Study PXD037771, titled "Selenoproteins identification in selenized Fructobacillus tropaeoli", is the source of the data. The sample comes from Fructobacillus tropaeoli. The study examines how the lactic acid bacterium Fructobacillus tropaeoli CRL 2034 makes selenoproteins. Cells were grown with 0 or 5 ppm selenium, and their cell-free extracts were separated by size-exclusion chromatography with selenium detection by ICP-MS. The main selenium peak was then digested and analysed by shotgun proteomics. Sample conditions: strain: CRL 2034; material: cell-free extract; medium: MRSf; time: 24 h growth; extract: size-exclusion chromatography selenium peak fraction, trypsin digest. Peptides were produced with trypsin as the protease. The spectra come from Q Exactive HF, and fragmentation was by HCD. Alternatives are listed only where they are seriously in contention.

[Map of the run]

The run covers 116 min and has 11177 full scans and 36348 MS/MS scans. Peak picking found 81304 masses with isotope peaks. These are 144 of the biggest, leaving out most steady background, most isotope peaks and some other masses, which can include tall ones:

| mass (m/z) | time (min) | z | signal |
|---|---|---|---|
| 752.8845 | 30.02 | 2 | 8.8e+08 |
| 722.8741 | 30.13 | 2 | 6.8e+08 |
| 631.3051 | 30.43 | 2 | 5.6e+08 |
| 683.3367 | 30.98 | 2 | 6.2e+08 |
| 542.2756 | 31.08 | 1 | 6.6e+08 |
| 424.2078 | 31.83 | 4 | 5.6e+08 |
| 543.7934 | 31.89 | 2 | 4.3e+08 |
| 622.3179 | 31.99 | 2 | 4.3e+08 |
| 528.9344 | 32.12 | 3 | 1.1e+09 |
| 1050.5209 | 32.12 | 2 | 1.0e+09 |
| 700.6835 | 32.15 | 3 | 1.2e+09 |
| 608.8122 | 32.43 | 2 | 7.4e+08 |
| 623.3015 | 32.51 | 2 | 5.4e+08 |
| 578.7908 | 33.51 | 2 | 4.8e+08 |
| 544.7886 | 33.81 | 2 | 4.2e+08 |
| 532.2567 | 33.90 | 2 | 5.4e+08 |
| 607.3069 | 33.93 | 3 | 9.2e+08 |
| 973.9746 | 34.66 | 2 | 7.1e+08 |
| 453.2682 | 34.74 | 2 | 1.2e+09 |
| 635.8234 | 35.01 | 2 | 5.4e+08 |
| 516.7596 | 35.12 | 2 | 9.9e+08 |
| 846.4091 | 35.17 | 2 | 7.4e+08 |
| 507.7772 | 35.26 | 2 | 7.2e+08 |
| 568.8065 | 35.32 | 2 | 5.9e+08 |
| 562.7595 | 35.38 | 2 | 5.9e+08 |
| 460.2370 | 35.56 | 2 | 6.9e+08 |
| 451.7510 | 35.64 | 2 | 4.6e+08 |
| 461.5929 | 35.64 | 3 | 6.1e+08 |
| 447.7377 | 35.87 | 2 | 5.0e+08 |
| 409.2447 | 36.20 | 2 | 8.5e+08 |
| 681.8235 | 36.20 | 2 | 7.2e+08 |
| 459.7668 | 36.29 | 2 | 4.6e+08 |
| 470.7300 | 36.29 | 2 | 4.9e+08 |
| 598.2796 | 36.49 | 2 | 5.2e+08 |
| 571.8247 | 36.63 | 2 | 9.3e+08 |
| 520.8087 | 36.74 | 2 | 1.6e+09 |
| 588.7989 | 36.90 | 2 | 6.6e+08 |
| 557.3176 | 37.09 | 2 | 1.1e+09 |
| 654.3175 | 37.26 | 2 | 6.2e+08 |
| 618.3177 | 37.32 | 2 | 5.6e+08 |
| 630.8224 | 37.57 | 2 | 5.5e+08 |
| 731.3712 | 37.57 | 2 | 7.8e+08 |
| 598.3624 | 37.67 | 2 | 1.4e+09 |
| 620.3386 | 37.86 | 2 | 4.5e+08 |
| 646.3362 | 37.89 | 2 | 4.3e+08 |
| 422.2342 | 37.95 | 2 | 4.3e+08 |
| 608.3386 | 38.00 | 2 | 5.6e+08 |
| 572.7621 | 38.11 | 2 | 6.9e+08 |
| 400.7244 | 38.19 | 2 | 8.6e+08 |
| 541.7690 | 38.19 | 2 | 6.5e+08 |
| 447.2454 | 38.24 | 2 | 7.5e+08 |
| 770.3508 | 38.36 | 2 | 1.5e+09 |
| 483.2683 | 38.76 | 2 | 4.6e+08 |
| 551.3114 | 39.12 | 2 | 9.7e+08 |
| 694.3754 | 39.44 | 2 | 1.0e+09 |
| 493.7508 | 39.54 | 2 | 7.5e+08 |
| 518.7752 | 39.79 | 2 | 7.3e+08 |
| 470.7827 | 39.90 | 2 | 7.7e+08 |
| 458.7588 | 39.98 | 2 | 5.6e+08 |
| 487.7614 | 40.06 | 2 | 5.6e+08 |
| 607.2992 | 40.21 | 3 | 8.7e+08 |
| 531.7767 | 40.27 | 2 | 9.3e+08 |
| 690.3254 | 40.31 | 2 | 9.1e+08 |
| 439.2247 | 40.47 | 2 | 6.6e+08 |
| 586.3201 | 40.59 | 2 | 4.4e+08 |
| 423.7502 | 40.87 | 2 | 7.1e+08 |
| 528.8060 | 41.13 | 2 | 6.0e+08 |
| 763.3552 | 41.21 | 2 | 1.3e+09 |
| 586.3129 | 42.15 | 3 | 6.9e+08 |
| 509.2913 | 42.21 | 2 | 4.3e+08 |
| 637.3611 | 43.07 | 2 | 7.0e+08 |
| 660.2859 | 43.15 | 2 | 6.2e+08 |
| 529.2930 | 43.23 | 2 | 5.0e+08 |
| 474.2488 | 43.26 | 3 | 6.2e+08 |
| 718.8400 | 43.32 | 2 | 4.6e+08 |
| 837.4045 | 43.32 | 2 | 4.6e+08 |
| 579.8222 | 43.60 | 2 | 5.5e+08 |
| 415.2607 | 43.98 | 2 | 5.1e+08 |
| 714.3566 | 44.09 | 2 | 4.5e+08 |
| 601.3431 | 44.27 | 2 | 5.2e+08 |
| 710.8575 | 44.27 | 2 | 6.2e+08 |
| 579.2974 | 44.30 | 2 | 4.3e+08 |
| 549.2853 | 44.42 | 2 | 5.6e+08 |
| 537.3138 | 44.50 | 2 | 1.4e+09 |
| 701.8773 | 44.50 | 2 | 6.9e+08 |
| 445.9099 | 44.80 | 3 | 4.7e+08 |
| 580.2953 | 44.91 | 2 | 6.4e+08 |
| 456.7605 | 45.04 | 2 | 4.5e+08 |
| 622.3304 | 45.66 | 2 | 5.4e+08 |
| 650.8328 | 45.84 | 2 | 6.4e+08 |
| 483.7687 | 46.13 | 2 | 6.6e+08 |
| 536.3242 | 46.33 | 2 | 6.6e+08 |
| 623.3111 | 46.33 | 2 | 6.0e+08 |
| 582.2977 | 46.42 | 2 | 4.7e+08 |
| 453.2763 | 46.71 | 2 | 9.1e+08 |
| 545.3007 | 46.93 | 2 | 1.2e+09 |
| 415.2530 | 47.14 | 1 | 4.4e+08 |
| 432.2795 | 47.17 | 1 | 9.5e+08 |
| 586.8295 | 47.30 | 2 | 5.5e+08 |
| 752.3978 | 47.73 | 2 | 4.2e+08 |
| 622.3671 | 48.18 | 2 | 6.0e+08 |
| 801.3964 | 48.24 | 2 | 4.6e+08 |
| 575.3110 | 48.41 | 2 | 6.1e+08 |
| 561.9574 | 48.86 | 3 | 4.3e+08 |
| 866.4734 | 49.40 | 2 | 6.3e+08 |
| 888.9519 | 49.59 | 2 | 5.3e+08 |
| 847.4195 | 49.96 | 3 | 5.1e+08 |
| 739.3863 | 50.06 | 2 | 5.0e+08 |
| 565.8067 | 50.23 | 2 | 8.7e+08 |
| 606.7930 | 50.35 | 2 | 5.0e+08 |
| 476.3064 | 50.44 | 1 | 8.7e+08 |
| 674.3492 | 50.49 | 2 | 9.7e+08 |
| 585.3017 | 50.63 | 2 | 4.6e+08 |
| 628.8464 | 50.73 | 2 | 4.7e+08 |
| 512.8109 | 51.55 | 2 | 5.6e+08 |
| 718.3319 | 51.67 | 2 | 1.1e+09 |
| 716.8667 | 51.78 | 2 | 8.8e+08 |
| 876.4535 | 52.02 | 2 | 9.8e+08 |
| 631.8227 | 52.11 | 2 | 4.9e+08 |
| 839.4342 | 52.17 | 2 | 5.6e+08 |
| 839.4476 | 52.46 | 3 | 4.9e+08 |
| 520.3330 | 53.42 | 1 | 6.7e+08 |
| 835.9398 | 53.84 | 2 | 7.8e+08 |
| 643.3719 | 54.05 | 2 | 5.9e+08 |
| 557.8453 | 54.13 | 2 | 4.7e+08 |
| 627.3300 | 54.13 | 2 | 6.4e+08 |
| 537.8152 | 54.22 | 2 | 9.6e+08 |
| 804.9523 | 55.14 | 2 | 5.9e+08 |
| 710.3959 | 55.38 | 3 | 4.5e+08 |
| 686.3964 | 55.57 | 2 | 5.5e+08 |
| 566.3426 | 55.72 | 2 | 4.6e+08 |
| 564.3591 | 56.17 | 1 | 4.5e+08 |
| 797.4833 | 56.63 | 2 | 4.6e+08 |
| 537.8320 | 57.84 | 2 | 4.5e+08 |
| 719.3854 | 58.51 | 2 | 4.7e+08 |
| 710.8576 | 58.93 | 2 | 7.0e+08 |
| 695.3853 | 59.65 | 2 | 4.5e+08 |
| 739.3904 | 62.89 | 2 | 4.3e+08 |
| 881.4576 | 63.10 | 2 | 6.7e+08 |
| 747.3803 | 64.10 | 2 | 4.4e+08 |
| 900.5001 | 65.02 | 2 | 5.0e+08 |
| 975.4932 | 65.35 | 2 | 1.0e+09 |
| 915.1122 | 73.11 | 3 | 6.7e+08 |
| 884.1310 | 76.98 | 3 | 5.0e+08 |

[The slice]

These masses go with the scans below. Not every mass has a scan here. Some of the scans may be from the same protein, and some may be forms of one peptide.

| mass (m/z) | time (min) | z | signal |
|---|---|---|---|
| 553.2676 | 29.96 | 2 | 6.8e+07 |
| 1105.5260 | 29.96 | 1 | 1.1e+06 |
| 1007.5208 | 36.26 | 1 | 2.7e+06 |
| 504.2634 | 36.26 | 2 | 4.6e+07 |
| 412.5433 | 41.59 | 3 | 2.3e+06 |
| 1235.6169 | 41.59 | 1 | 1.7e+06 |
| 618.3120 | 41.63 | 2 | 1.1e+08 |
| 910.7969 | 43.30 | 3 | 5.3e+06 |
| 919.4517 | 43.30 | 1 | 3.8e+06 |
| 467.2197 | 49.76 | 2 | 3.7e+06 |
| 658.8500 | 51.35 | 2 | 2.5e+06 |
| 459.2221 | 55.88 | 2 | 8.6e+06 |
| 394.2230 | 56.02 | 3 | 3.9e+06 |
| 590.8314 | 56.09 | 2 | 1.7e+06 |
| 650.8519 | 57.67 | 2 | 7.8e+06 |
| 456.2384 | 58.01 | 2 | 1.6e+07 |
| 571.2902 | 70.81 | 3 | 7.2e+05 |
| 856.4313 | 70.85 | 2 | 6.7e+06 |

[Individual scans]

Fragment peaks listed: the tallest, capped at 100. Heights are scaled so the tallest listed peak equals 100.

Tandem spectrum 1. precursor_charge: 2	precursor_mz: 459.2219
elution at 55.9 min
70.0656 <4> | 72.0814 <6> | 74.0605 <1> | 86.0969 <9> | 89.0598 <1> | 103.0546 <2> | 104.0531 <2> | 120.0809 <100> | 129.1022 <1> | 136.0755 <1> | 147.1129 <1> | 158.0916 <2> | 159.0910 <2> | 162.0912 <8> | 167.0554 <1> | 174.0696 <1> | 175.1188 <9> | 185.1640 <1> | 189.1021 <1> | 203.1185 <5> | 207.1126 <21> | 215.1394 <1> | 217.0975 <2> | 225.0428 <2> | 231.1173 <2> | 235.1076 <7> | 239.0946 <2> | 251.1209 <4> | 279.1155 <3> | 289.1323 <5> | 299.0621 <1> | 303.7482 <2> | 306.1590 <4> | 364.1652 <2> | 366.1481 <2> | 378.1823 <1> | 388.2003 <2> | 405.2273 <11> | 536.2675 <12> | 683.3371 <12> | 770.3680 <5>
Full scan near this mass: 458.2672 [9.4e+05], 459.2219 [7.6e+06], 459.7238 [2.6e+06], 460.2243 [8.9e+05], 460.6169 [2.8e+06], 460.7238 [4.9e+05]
Labelled peaks:
| m/z | ion |
|---|---|
| 175.1188 | y1 |
| 306.1590 | y2 |
| 405.2273 | y3 |
| 536.2675 | y4 |
| 683.3371 | y5 |
| 770.3680 | y6 |
| 235.1076 | b2 |
| 158.0916 | y1-NH3 |
| 289.1323 | y2-NH3 |
| 388.2003 | y3-NH3 |
| 217.0975 | b2-H2O |
| 364.1652 | b3-H2O |
| 207.1126 | a2 |
| 231.1173 | int(MV) |
| 251.1209 | int(FM-CO) |
| 279.1155 | int(FM) |
| 366.1481 | int(SFM) |
| 378.1823 | int(FMV) |
| 72.0814 | immonium V |
| 104.0531 | immonium M |
| 120.0809 | immonium F |
Putative peptide: FSFMVMR (almost certain, 99%)
From: Teichoic acid D-alanyltransferase (R53137_KAKDMLNK_00775, A0ABM9MU38)

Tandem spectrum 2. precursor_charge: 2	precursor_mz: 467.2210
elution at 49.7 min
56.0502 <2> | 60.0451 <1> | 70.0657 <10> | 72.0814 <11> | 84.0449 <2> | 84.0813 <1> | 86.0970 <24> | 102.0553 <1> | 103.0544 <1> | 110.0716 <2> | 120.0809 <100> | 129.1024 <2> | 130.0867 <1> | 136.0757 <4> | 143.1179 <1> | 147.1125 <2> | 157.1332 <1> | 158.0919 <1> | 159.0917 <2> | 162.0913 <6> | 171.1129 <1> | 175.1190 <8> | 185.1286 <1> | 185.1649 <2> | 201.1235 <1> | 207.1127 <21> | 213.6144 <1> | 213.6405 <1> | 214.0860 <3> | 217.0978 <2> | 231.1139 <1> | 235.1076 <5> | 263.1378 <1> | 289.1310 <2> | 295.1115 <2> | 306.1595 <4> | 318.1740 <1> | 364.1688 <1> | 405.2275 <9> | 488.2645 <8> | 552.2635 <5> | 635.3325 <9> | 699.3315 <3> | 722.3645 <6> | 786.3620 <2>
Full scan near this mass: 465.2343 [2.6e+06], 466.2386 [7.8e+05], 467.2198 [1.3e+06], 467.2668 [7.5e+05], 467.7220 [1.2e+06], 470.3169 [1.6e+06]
Against scan 1, the neutral mass is about 16.00 Da heavier. The peaks in common include scan 1's b2, y1, y2 and y3. Moved by the same mass: that scan's y4 to 552.2635, y5 to 699.3315, y6 to 786.3620.
Labelled peaks:
| m/z | ion |
|---|---|
| 175.1190 | y1 |
| 306.1595 | y2 |
| 405.2275 | y3 |
| 552.2635 | y4 |
| 699.3315 | y5 |
| 786.3620 | y6 |
| 235.1076 | b2 |
| 158.0919 | y1-NH3 |
| 289.1310 | y2-NH3 |
| 488.2645 | y4-CH4SO |
| 635.3325 | y5-CH4SO |
| 722.3645 | y6-CH4SO |
| 217.0978 | b2-H2O |
| 364.1688 | b3-H2O |
| 207.1127 | a2 |
| 231.1139 | int(VM) |
| 295.1115 | int(FM(ox)) |
| 60.0451 | immonium S |
| 72.0814 | immonium V |
| 120.0809 | immonium F |
Putative peptide: FSFM(ox)VMR (almost certain, 99%)
From: Teichoic acid D-alanyltransferase (R53137_KAKDMLNK_00775, A0ABM9MU38)

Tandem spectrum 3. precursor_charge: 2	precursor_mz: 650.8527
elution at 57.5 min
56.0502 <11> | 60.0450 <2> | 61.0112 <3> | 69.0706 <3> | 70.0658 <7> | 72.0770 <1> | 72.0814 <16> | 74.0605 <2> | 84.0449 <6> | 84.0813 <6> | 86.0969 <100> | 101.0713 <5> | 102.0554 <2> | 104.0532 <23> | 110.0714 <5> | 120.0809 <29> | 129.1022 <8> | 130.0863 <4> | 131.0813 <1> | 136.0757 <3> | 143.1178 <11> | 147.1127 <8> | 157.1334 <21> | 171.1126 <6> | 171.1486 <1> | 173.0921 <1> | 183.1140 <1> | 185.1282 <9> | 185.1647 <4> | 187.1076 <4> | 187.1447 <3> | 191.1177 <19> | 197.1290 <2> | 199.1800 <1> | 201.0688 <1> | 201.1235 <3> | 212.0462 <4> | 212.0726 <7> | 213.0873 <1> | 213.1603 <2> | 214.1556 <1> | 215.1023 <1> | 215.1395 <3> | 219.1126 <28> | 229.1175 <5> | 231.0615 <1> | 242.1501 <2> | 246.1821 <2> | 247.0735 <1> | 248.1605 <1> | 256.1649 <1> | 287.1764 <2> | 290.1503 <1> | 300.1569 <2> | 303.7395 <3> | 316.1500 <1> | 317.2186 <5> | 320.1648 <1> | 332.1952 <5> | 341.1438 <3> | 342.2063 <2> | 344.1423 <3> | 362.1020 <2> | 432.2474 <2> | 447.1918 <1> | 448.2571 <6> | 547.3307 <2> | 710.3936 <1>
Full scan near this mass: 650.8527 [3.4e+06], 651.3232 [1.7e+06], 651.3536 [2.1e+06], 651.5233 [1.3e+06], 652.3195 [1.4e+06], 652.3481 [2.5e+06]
Labelled peaks:
| m/z | ion |
|---|---|
| 147.1127 | y1 |
| 317.2186 | y3 |
| 448.2571 | y4 |
| 547.3307 | y5 |
| 710.3936 | y6 |
| 219.1126 | b2 |
| 332.1952 | b3 |
| 129.1022 | y1-H2O |
| 130.0863 | y1-NH3 |
| 191.1177 | a2 |
| 143.1178 | int(GI-CO) |
| 157.1334 | int(AI-CO) |
| 171.1126 | int(GI) |
| 173.0921 | int(AT) |
| 185.1282 | int(AI) |
| 256.1649 | int(AIA) |
| 60.0450 | immonium S |
| 72.0814 | immonium V |
| 74.0605 | immonium T |
| 84.0813 | immonium K-NH3 |
| 86.0969 | immonium L/I |
| 104.0532 | immonium M |
| 120.0809 | immonium F |
| 136.0757 | immonium Y |
Putative peptide: FAIATSYVMGIK (almost certain, 99%)
From: Teichoic acid D-alanyltransferase (R53137_KAKDMLNK_00775, A0ABM9MU38)

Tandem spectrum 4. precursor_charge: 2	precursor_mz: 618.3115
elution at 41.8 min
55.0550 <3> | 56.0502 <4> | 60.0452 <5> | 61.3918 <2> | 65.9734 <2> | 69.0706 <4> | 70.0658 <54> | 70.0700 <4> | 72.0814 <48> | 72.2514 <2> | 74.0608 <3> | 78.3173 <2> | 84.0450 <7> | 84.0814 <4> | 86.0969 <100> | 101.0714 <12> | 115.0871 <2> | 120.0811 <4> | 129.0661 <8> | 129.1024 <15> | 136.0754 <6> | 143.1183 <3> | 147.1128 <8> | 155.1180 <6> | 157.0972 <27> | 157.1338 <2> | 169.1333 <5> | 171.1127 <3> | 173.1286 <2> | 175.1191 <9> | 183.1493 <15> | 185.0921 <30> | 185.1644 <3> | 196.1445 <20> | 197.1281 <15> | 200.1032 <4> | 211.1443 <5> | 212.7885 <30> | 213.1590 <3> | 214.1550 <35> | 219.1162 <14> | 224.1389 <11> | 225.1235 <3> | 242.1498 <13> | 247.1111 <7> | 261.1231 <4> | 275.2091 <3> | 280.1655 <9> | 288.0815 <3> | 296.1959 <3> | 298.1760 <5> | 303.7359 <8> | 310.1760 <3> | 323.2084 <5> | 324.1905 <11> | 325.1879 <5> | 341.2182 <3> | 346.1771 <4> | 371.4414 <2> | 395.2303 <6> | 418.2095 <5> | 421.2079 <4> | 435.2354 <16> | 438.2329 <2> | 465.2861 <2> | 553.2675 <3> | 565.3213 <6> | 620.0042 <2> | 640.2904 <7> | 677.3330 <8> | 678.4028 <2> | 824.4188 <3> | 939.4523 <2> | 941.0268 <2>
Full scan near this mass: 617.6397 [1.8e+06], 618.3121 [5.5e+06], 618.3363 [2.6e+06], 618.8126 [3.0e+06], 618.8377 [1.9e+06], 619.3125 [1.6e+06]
Labelled peaks:
| m/z | ion |
|---|---|
| 175.1191 | y1 |
| 435.2354 | y3 |
| 677.3330 | y5 |
| 185.0921 | b2 |
| 298.1760 | b3 |
| 418.2095 | y3-NH3 |
| 280.1655 | b3-H2O |
| 60.0452 | a1 |
| 157.0972 | a2 |
| 325.1879 | int(PIN) |
| 70.0658 | immonium P |
| 84.0450 | immonium Q-NH3 |
| 86.0969 | immonium L/I |
| 101.0714 | immonium Q |
| 120.0811 | immonium F |
| 136.0754 | immonium Y |
Putative peptide: SPINFNQPYR (highly likely, 95%)
From: Teichoic acid D-alanyltransferase (R53137_KAKDMLNK_00775, A0ABM9MU38)
Likely interfering peptide: QIVAALSDQYK/2 at m/z 618.34, with y1 147.1128, b2 242.1498, y2 310.1760, b3 341.2182, y3 438.2329, y5 640.2904, y7 824.4188

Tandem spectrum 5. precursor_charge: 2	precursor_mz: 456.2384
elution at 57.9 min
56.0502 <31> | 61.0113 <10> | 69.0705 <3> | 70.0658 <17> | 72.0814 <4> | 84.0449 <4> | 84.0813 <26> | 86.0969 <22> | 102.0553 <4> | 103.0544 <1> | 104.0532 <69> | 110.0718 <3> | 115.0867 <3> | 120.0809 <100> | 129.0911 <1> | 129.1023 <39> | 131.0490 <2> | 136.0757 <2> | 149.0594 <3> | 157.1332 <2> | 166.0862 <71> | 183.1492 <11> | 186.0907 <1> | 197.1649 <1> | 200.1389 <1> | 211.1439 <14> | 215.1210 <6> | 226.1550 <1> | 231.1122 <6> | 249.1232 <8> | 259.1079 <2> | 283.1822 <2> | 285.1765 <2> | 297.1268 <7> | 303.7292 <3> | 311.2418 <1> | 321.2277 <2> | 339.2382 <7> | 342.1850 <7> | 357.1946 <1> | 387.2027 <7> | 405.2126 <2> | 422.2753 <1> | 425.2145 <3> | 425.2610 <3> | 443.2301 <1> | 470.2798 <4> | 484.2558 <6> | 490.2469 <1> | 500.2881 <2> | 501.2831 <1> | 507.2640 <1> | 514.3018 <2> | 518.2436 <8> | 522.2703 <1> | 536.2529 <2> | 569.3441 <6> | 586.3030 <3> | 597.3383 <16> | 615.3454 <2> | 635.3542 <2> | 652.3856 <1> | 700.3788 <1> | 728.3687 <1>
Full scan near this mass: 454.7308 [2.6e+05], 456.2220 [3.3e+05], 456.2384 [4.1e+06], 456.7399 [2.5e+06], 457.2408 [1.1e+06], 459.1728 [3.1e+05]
Labelled peaks:
| m/z | ion |
|---|---|
| 166.0862 | y1 |
| 297.1268 | y2 |
| 507.2640 | y4 |
| 635.3542 | y5 |
| 405.2126 | b3 |
| 615.3454 | b5 |
| 259.1079 | b2-H2O |
| 387.2027 | b3-H2O |
| 484.2558 | b4-H2O |
| 597.3383 | b5-H2O |
| 102.0553 | a1 |
| 249.1232 | a2 |
| 183.1492 | int(PI-CO) |
| 211.1439 | int(PI) |
| 226.1550 | int(KP) |
| 339.2382 | int(KPI) |
| 342.1850 | int(PIM) |
| 470.2798 | int(KPIM) |
| 70.0658 | immonium P |
| 84.0449 | immonium E-H2O |
| 84.0813 | immonium K-NH3 |
| 86.0969 | immonium L/I |
| 104.0532 | immonium M |
| 120.0809 | immonium F |
Putative peptide: EFKPIMF (highly likely, 85%) or something else (less likely, 15%)
From: Teichoic acid D-alanyltransferase (R53137_KAKDMLNK_00775, A0ABM9MU38)

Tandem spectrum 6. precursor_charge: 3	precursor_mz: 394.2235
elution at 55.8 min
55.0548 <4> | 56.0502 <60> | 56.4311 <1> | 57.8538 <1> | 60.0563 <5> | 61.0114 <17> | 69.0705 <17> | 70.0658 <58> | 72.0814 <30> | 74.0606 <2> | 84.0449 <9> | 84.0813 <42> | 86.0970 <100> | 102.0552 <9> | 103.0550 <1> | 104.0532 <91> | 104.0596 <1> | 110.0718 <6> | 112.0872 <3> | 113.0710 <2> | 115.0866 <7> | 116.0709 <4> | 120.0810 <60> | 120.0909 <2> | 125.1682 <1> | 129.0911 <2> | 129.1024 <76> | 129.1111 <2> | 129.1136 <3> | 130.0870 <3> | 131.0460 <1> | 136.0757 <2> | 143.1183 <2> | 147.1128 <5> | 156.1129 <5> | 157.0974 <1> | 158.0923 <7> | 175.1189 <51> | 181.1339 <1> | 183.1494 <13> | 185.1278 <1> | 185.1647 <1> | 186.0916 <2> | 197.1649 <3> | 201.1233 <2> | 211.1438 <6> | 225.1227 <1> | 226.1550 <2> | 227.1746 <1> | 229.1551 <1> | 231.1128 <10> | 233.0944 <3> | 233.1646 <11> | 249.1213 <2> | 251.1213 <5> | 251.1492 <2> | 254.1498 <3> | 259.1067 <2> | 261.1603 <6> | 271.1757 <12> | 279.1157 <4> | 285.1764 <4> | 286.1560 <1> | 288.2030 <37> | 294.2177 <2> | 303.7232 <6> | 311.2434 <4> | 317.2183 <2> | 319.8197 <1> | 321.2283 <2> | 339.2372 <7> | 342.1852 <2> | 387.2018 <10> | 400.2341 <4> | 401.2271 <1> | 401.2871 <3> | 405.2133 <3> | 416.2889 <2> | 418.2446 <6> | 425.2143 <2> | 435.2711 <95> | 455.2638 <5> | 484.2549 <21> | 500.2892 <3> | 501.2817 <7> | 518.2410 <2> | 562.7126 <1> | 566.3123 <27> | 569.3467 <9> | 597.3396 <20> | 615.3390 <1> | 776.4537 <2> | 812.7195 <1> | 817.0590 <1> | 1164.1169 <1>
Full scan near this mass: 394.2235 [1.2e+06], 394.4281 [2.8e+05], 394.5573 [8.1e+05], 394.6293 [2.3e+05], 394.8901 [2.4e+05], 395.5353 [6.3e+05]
Compared with scan 5, the neutral mass is about 269.19 Da heavier. Shared peaks include scan 5's b3. Shifted by that mass: scan 5's y1 to 435.2711 (y3 here), y2 to 566.3123 (y4 here), y4 to 776.4537 (y6 here).
Labelled peaks:
| m/z | ion |
|---|---|
| 175.1189 | y1 |
| 288.2030 | y2 |
| 435.2711 | y3 |
| 566.3123 | y4 |
| 776.4537 | y6 |
| 405.2133 | b3 |
| 158.0923 | y1-NH3 |
| 271.1757 | y2-NH3 |
| 418.2446 | y3-NH3 |
| 259.1067 | b2-H2O |
| 387.2018 | b3-H2O |
| 484.2549 | b4-H2O |
| 597.3396 | b5-H2O |
| 102.0552 | a1 |
| 249.1213 | a2 |
| 183.1494 | int(PI-CO) |
| 211.1438 | int(PI) |
| 226.1550 | int(KP) |
| 233.1646 | int(FL-CO) |
| 251.1213 | int(MF-CO) |
| 261.1603 | int(FL) |
| 279.1157 | int(MF) |
| 339.2372 | int(KPI) |
| 342.1852 | int(PIM) |
| 70.0658 | immonium P |
| 84.0449 | immonium E-H2O |
| 84.0813 | immonium K-NH3 |
| 86.0970 | immonium L/I |
| 104.0532 | immonium M |
| 112.0872 | immonium R-NH3 |
| 120.0810 | immonium F |
| 129.1136 | immonium R |
Putative peptide: EFKPIMFLR (almost certain, 99%)
From: Teichoic acid D-alanyltransferase (R53137_KAKDMLNK_00775, A0ABM9MU38)

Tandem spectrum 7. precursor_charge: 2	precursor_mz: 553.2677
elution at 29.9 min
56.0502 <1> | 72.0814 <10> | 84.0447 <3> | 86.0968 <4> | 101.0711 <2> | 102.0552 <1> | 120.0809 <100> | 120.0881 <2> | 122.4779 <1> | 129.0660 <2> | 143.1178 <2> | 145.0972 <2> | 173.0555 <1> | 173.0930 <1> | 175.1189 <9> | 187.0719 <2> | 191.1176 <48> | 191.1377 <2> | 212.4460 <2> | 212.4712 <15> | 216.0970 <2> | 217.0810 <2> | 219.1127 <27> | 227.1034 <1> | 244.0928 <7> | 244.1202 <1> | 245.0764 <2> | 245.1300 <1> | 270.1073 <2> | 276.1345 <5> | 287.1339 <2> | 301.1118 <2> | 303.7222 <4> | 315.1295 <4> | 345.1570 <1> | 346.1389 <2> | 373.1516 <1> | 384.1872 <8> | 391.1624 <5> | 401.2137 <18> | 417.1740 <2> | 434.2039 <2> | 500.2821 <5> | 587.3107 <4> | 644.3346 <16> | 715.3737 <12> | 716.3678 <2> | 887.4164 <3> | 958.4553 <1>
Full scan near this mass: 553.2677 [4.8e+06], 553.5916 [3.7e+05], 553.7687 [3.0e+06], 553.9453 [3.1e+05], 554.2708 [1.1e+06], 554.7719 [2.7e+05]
Labelled peaks:
| m/z | ion |
|---|---|
| 175.1189 | y1 |
| 401.2137 | y3 |
| 500.2821 | y4 |
| 587.3107 | y5 |
| 644.3346 | y6 |
| 715.3737 | y7 |
| 887.4164 | y9 |
| 958.4553 | y10 |
| 219.1127 | b2 |
| 276.1345 | b3 |
| 391.1624 | b4 |
| 287.1339 | y2-NH3 |
| 384.1872 | y3-NH3 |
| 373.1516 | b4-H2O |
| 191.1176 | a2 |
| 101.0711 | int(AG-CO) |
| 129.0660 | int(AG) |
| 173.0555 | int(GD) |
| 187.0719 | int(DA) |
| 216.0970 | int(AGS) |
| 227.1034 | int(PE) |
| 244.0928 | int(AGD) |
| 301.1118 | int(GDAG) |
| 315.1295 | int(AGDA) |
| 72.0814 | immonium V |
| 84.0447 | immonium E-H2O |
| 102.0552 | immonium E |
| 120.0809 | immonium F |
Putative peptide: FAGDAGSVPER (almost certain, 99%)
From: Teichoic acid D-alanyltransferase (R53137_KAKDMLNK_00775, A0ABM9MU38)

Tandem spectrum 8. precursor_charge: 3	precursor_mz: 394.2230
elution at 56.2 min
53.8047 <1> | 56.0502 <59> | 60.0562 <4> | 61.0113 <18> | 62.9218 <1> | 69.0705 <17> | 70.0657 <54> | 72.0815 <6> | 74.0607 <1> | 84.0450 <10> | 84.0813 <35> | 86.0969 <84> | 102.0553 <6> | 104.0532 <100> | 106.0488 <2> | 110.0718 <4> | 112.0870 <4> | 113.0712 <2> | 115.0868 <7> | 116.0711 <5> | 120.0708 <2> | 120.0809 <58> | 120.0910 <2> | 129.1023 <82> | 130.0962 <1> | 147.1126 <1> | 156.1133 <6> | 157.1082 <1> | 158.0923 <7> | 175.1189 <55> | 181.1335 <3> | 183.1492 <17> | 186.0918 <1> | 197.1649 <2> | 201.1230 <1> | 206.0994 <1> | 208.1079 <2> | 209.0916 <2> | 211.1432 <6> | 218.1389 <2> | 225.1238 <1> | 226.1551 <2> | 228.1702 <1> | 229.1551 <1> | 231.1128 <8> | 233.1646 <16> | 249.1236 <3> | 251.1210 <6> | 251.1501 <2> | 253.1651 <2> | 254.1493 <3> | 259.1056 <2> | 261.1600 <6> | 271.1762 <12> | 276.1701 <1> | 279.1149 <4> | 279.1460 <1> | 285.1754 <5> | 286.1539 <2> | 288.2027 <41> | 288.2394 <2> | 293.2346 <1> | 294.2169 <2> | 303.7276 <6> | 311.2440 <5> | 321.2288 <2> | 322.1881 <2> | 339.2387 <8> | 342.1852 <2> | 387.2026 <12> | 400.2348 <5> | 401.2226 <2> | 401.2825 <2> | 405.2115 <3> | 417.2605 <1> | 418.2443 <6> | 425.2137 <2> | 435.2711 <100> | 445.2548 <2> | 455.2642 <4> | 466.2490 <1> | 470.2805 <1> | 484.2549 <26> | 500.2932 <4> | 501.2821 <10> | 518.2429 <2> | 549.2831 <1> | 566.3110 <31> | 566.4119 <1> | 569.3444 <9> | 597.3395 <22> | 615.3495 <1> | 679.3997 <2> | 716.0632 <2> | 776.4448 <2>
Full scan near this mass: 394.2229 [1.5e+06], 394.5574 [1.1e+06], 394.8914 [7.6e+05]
Same precursor as scan 6 and at about the same time. Shared peaks include that scan's b3, y1, y2, y3, y4 and y6.
Labelled peaks:
| m/z | ion |
|---|---|
| 175.1189 | y1 |
| 288.2027 | y2 |
| 435.2711 | y3 |
| 218.1389 | y3++ |
| 566.3110 | y4 |
| 679.3997 | y5 |
| 776.4448 | y6 |
| 405.2115 | b3 |
| 615.3495 | b5 |
| 157.1082 | y1-H2O |
| 158.0923 | y1-NH3 |
| 271.1762 | y2-NH3 |
| 417.2605 | y3-H2O |
| 418.2443 | y3-NH3 |
| 549.2831 | y4-NH3 |
| 259.1056 | b2-H2O |
| 387.2026 | b3-H2O |
| 484.2549 | b4-H2O |
| 597.3395 | b5-H2O |
| 102.0553 | a1 |
| 249.1236 | a2 |
| 183.1492 | int(PI-CO) |
| 211.1432 | int(PI) |
| 226.1551 | int(KP) |
| 233.1646 | int(FL-CO) |
| 251.1210 | int(MF-CO) |
| 261.1600 | int(FL) |
| 276.1701 | int(FK) |
| 279.1149 | int(MF) |
| 339.2387 | int(KPI) |
| 342.1852 | int(PIM) |
| 470.2805 | int(KPIM) |
| 70.0657 | immonium P |
| 84.0450 | immonium E-H2O |
| 84.0813 | immonium K-NH3 |
| 86.0969 | immonium L/I |
| 104.0532 | immonium M |
| 112.0870 | immonium R-NH3 |
| 120.0809 | immonium F |
Putative peptide: EFKPIMFLR (almost certain, 99%)
From: Teichoic acid D-alanyltransferase (R53137_KAKDMLNK_00775, A0ABM9MU38)

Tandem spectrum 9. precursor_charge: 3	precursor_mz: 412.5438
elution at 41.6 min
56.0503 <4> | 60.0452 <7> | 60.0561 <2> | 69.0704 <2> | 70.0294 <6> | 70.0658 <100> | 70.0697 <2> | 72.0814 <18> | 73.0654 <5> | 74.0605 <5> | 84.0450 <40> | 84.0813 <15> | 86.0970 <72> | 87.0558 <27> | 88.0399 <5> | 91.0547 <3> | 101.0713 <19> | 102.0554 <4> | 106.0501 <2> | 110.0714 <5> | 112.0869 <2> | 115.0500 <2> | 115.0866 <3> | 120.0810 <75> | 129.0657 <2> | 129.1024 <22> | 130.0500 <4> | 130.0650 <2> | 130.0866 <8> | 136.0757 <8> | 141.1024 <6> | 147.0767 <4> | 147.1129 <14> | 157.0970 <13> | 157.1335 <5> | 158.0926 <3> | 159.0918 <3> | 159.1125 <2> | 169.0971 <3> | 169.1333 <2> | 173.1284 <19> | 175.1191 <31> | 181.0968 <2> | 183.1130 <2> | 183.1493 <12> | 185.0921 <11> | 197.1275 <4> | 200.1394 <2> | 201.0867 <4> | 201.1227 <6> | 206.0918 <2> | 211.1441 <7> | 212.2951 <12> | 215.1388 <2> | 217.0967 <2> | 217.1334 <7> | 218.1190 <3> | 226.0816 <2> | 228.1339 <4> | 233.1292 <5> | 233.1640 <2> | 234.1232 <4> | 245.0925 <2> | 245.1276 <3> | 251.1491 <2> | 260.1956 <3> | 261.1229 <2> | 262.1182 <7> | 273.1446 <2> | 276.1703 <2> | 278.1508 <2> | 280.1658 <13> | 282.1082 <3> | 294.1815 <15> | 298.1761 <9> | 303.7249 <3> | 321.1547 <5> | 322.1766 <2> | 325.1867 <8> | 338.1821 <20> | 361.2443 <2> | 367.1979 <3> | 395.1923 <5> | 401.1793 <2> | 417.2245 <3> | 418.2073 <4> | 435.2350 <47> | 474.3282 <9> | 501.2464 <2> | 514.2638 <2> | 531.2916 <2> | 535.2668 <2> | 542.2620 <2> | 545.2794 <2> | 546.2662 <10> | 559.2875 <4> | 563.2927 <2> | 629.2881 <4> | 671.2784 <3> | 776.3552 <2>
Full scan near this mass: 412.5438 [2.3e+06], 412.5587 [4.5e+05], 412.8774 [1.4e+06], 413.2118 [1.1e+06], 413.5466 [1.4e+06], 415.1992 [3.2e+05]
Same neutral mass as scan 4, at another charge and at about the same time. Recurring here: that scan's b2, b3, y1 and y3.
Labelled peaks:
| m/z | ion |
|---|---|
| 175.1191 | y1 |
| 338.1821 | y2 |
| 435.2350 | y3 |
| 218.1190 | y3++ |
| 563.2927 | y4 |
| 185.0921 | b2 |
| 298.1761 | b3 |
| 559.2875 | b5 |
| 158.0926 | y1-NH3 |
| 321.1547 | y2-NH3 |
| 417.2245 | y3-H2O |
| 418.2073 | y3-NH3 |
| 545.2794 | y4-H2O |
| 546.2662 | y4-NH3 |
| 280.1658 | b3-H2O |
| 395.1923 | b4-NH3 |
| 542.2620 | b5-NH3 |
| 60.0452 | a1 |
| 157.0970 | a2 |
| 531.2916 | a5 |
| 183.1493 | int(PI-CO) |
| 200.1394 | int(IN-CO) |
| 211.1441 | int(PI) |
| 228.1339 | int(IN) |
| 233.1292 | int(PY-CO) |
| 234.1232 | int(NF-CO) |
| 261.1229 | int(PY) |
| 262.1182 | int(NF) |
| 325.1867 | int(PIN) |
| 70.0658 | immonium P |
| 84.0450 | immonium Q-NH3 |
| 86.0970 | immonium L/I |
| 87.0558 | immonium N |
| 101.0713 | immonium Q |
| 112.0869 | immonium R-NH3 |
| 120.0810 | immonium F |
| 136.0757 | immonium Y |
Putative peptide: SPINFNQPYR (almost certain, 99%)
From: Teichoic acid D-alanyltransferase (R53137_KAKDMLNK_00775, A0ABM9MU38)

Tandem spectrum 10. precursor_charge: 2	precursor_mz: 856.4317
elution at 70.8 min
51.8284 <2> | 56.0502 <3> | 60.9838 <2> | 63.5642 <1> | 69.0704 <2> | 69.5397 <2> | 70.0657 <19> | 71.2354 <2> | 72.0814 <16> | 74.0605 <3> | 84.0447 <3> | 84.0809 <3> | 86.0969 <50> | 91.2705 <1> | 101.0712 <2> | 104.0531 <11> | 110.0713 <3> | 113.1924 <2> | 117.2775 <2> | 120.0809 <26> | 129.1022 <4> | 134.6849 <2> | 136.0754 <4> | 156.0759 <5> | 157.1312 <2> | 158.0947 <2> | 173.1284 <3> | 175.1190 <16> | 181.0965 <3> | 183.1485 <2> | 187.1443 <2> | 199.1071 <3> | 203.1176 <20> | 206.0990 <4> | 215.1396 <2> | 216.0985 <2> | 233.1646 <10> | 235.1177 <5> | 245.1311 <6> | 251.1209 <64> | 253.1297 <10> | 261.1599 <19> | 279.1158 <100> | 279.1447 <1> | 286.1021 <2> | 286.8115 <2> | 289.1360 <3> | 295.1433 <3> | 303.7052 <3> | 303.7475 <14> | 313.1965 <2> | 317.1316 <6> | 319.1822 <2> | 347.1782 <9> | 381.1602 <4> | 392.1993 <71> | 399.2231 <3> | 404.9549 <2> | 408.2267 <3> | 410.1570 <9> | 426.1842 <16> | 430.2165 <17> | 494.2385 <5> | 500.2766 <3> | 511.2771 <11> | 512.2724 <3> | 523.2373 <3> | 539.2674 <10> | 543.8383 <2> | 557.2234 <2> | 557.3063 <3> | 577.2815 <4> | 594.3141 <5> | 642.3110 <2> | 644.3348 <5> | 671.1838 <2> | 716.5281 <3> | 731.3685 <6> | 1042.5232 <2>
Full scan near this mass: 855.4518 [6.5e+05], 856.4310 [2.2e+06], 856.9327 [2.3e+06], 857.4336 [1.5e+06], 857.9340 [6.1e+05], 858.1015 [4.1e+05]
Labelled peaks:
| m/z | ion |
|---|---|
| 175.1190 | y1 |
| 500.2766 | y4 |
| 557.3063 | y5 |
| 644.3348 | y6 |
| 731.3685 | y7 |
| 279.1158 | b2 |
| 392.1993 | b3 |
| 539.2674 | b4 |
| 158.0947 | y1-NH3 |
| 251.1209 | a2 |
| 181.0965 | int(PT-H2O) |
| 187.1443 | int(TL-CO) |
| 199.1071 | int(PT) |
| 215.1396 | int(TL) |
| 233.1646 | int(LF-CO) |
| 245.1311 | int(ML) |
| 261.1599 | int(LF) |
| 399.2231 | int(PTLS) |
| 523.2373 | int(MLFM) |
| 70.0657 | immonium P |
| 74.0605 | immonium T |
| 86.0969 | immonium L/I |
| 104.0531 | immonium M |
| 120.0809 | immonium F |
Putative peptide: FMLFMPTLSSGPIDR (almost certain, 99%)
From: Teichoic acid D-alanyltransferase (R53137_KAKDMLNK_00775, A0ABM9MU38)

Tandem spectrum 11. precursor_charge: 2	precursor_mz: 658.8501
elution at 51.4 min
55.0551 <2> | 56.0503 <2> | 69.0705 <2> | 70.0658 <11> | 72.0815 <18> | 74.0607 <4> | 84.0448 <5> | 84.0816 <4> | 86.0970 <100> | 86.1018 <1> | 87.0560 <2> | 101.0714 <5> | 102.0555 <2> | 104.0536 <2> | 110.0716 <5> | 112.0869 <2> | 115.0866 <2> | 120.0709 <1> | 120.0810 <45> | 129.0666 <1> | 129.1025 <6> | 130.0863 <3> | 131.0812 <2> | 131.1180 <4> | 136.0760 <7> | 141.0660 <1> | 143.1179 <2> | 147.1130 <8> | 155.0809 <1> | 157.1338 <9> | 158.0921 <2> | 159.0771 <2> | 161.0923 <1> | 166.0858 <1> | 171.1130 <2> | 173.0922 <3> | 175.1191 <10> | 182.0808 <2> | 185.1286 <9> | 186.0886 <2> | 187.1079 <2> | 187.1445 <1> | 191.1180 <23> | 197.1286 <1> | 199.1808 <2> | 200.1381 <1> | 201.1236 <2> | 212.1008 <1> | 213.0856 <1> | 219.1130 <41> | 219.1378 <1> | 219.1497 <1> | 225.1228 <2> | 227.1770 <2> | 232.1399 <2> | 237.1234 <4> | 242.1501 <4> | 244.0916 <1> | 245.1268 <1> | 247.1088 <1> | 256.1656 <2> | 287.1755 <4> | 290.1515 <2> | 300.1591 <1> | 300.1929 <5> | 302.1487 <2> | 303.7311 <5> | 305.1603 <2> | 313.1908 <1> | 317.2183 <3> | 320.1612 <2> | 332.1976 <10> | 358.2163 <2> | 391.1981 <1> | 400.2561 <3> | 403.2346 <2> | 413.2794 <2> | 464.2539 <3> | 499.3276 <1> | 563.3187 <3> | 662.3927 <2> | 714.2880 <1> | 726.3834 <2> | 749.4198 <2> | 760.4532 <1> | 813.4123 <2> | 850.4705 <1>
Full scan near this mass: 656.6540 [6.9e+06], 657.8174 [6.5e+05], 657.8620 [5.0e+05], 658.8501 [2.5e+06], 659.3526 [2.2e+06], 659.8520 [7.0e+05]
Compared with scan 3, the neutral mass is about 15.99 Da heavier. The peaks in common include that scan's b2, b3, y1 and y3. Moved by the same mass: scan 3's y4 to 464.2539, y5 to 563.3187, y6 to 726.3834.
Labelled peaks:
| m/z | ion |
|---|---|
| 147.1130 | y1 |
| 317.2183 | y3 |
| 464.2539 | y4 |
| 563.3187 | y5 |
| 726.3834 | y6 |
| 813.4123 | y7 |
| 219.1130 | b2 |
| 332.1976 | b3 |
| 403.2346 | b4 |
| 129.1025 | y1-H2O |
| 130.0863 | y1-NH3 |
| 300.1929 | y3-NH3 |
| 400.2561 | y4-CH4SO |
| 499.3276 | y5-CH4SO |
| 749.4198 | y7-CH4SO |
| 850.4705 | y8-CH4SO |
| 191.1180 | a2 |
| 143.1179 | int(GI-CO) |
| 155.0809 | int(AT-H2O) |
| 157.1338 | int(AI-CO) |
| 171.1130 | int(GI) |
| 173.0922 | int(AT) |
| 185.1286 | int(AI) |
| 247.1088 | int(VM(ox)) |
| 256.1656 | int(AIA) |
| 72.0815 | immonium V |
| 74.0607 | immonium T |
| 84.0816 | immonium K-NH3 |
| 86.0970 | immonium L/I |
| 104.0536 | immonium M |
| 120.0810 | immonium F |
| 136.0760 | immonium Y |
Putative peptide: FAIATSYVM(ox)GIK (almost certain, 99%)
From: Teichoic acid D-alanyltransferase (R53137_KAKDMLNK_00775, A0ABM9MU38)

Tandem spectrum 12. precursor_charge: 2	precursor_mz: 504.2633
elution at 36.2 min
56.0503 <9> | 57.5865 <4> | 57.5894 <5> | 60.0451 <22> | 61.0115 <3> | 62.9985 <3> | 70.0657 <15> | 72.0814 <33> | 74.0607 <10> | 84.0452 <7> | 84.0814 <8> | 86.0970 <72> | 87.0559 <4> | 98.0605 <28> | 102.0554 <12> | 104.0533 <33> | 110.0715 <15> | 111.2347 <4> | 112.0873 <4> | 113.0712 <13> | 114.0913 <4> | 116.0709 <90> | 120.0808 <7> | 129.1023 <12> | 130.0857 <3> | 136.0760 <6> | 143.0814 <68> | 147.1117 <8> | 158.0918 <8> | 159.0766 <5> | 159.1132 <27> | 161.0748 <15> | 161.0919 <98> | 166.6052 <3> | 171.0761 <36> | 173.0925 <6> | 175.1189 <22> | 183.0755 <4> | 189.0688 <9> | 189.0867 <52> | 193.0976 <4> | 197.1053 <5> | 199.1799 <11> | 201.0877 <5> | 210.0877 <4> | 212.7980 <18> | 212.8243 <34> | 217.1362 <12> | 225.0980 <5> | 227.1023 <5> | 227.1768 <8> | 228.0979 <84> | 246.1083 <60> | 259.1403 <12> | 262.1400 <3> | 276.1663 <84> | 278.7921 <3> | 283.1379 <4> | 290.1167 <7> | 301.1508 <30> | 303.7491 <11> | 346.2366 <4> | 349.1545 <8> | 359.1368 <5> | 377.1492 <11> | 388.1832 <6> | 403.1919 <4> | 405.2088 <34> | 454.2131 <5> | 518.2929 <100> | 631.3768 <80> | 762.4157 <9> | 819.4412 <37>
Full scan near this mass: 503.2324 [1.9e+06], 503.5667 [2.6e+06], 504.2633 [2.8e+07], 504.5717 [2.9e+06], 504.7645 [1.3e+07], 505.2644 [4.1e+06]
Labelled peaks:
| m/z | ion |
|---|---|
| 175.1189 | y1 |
| 276.1663 | y2 |
| 405.2088 | y3 |
| 518.2929 | y4 |
| 631.3768 | y5 |
| 762.4157 | y6 |
| 819.4412 | y7 |
| 189.0867 | b2 |
| 246.1083 | b3 |
| 377.1492 | b4 |
| 158.0918 | y1-NH3 |
| 259.1403 | y2-NH3 |
| 388.1832 | y3-NH3 |
| 171.0761 | b2-H2O |
| 228.0979 | b3-H2O |
| 359.1368 | b4-H2O |
| 60.0451 | a1 |
| 161.0919 | a2 |
| 349.1545 | a4 |
| 159.0766 | int(TG) |
| 161.0748 | int(GM-CO) |
| 189.0688 | int(GM) |
| 199.1799 | int(II-CO) |
| 227.1768 | int(II) |
| 290.1167 | int(TGM) |
| 74.0607 | immonium T |
| 84.0452 | immonium E-H2O |
| 86.0970 | immonium L/I |
| 102.0554 | immonium E |
| 104.0533 | immonium M |
| 112.0873 | immonium R-NH3 |
Putative peptide: STGMIIETR (almost certain, 99%)
From: Teichoic acid D-alanyltransferase (R53137_KAKDMLNK_00775, A0ABM9MU38)

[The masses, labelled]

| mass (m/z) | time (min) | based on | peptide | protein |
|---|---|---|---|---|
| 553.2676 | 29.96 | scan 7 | FAGDAGSVPER | Teichoic acid D-alanyltransferase (A0ABM9MU38) |
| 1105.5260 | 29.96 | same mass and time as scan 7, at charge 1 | FAGDAGSVPER | Teichoic acid D-alanyltransferase (A0ABM9MU38) |
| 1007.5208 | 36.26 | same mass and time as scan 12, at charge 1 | STGMIIETR | Teichoic acid D-alanyltransferase (A0ABM9MU38) |
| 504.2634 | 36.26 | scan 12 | STGMIIETR | Teichoic acid D-alanyltransferase (A0ABM9MU38) |
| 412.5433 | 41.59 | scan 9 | SPINFNQPYR | Teichoic acid D-alanyltransferase (A0ABM9MU38) |
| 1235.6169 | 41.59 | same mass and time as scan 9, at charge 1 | SPINFNQPYR | Teichoic acid D-alanyltransferase (A0ABM9MU38) |
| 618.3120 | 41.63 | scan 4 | SPINFNQPYR | Teichoic acid D-alanyltransferase (A0ABM9MU38) |
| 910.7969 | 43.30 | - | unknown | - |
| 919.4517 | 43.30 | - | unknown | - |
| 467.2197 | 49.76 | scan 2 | FSFM(ox)VMR | Teichoic acid D-alanyltransferase (A0ABM9MU38) |
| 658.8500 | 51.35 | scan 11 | FAIATSYVM(ox)GIK | Teichoic acid D-alanyltransferase (A0ABM9MU38) |
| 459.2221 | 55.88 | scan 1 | FSFMVMR | Teichoic acid D-alanyltransferase (A0ABM9MU38) |
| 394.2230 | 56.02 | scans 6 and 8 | EFKPIMFLR | Teichoic acid D-alanyltransferase (A0ABM9MU38) |
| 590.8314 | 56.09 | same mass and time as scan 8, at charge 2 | EFKPIMFLR | Teichoic acid D-alanyltransferase (A0ABM9MU38) |
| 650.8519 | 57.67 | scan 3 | FAIATSYVMGIK | Teichoic acid D-alanyltransferase (A0ABM9MU38) |
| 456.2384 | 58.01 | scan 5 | EFKPIMF | Teichoic acid D-alanyltransferase (A0ABM9MU38) |
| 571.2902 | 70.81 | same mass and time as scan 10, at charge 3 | FMLFMPTLSSGPIDR | Teichoic acid D-alanyltransferase (A0ABM9MU38) |
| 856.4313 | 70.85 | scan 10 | FMLFMPTLSSGPIDR | Teichoic acid D-alanyltransferase (A0ABM9MU38) |

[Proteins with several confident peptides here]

- Scans 1, 2, 3, 4, 5, 6, 7, 8, 9, 10, 11 and 12: 8 peptides of Teichoic acid D-alanyltransferase (R53137_KAKDMLNK_00775, A0ABM9MU38). These scans cover residues 129-137, 143-166, 170-180, 253-274 and 301-307 of its 403 residues.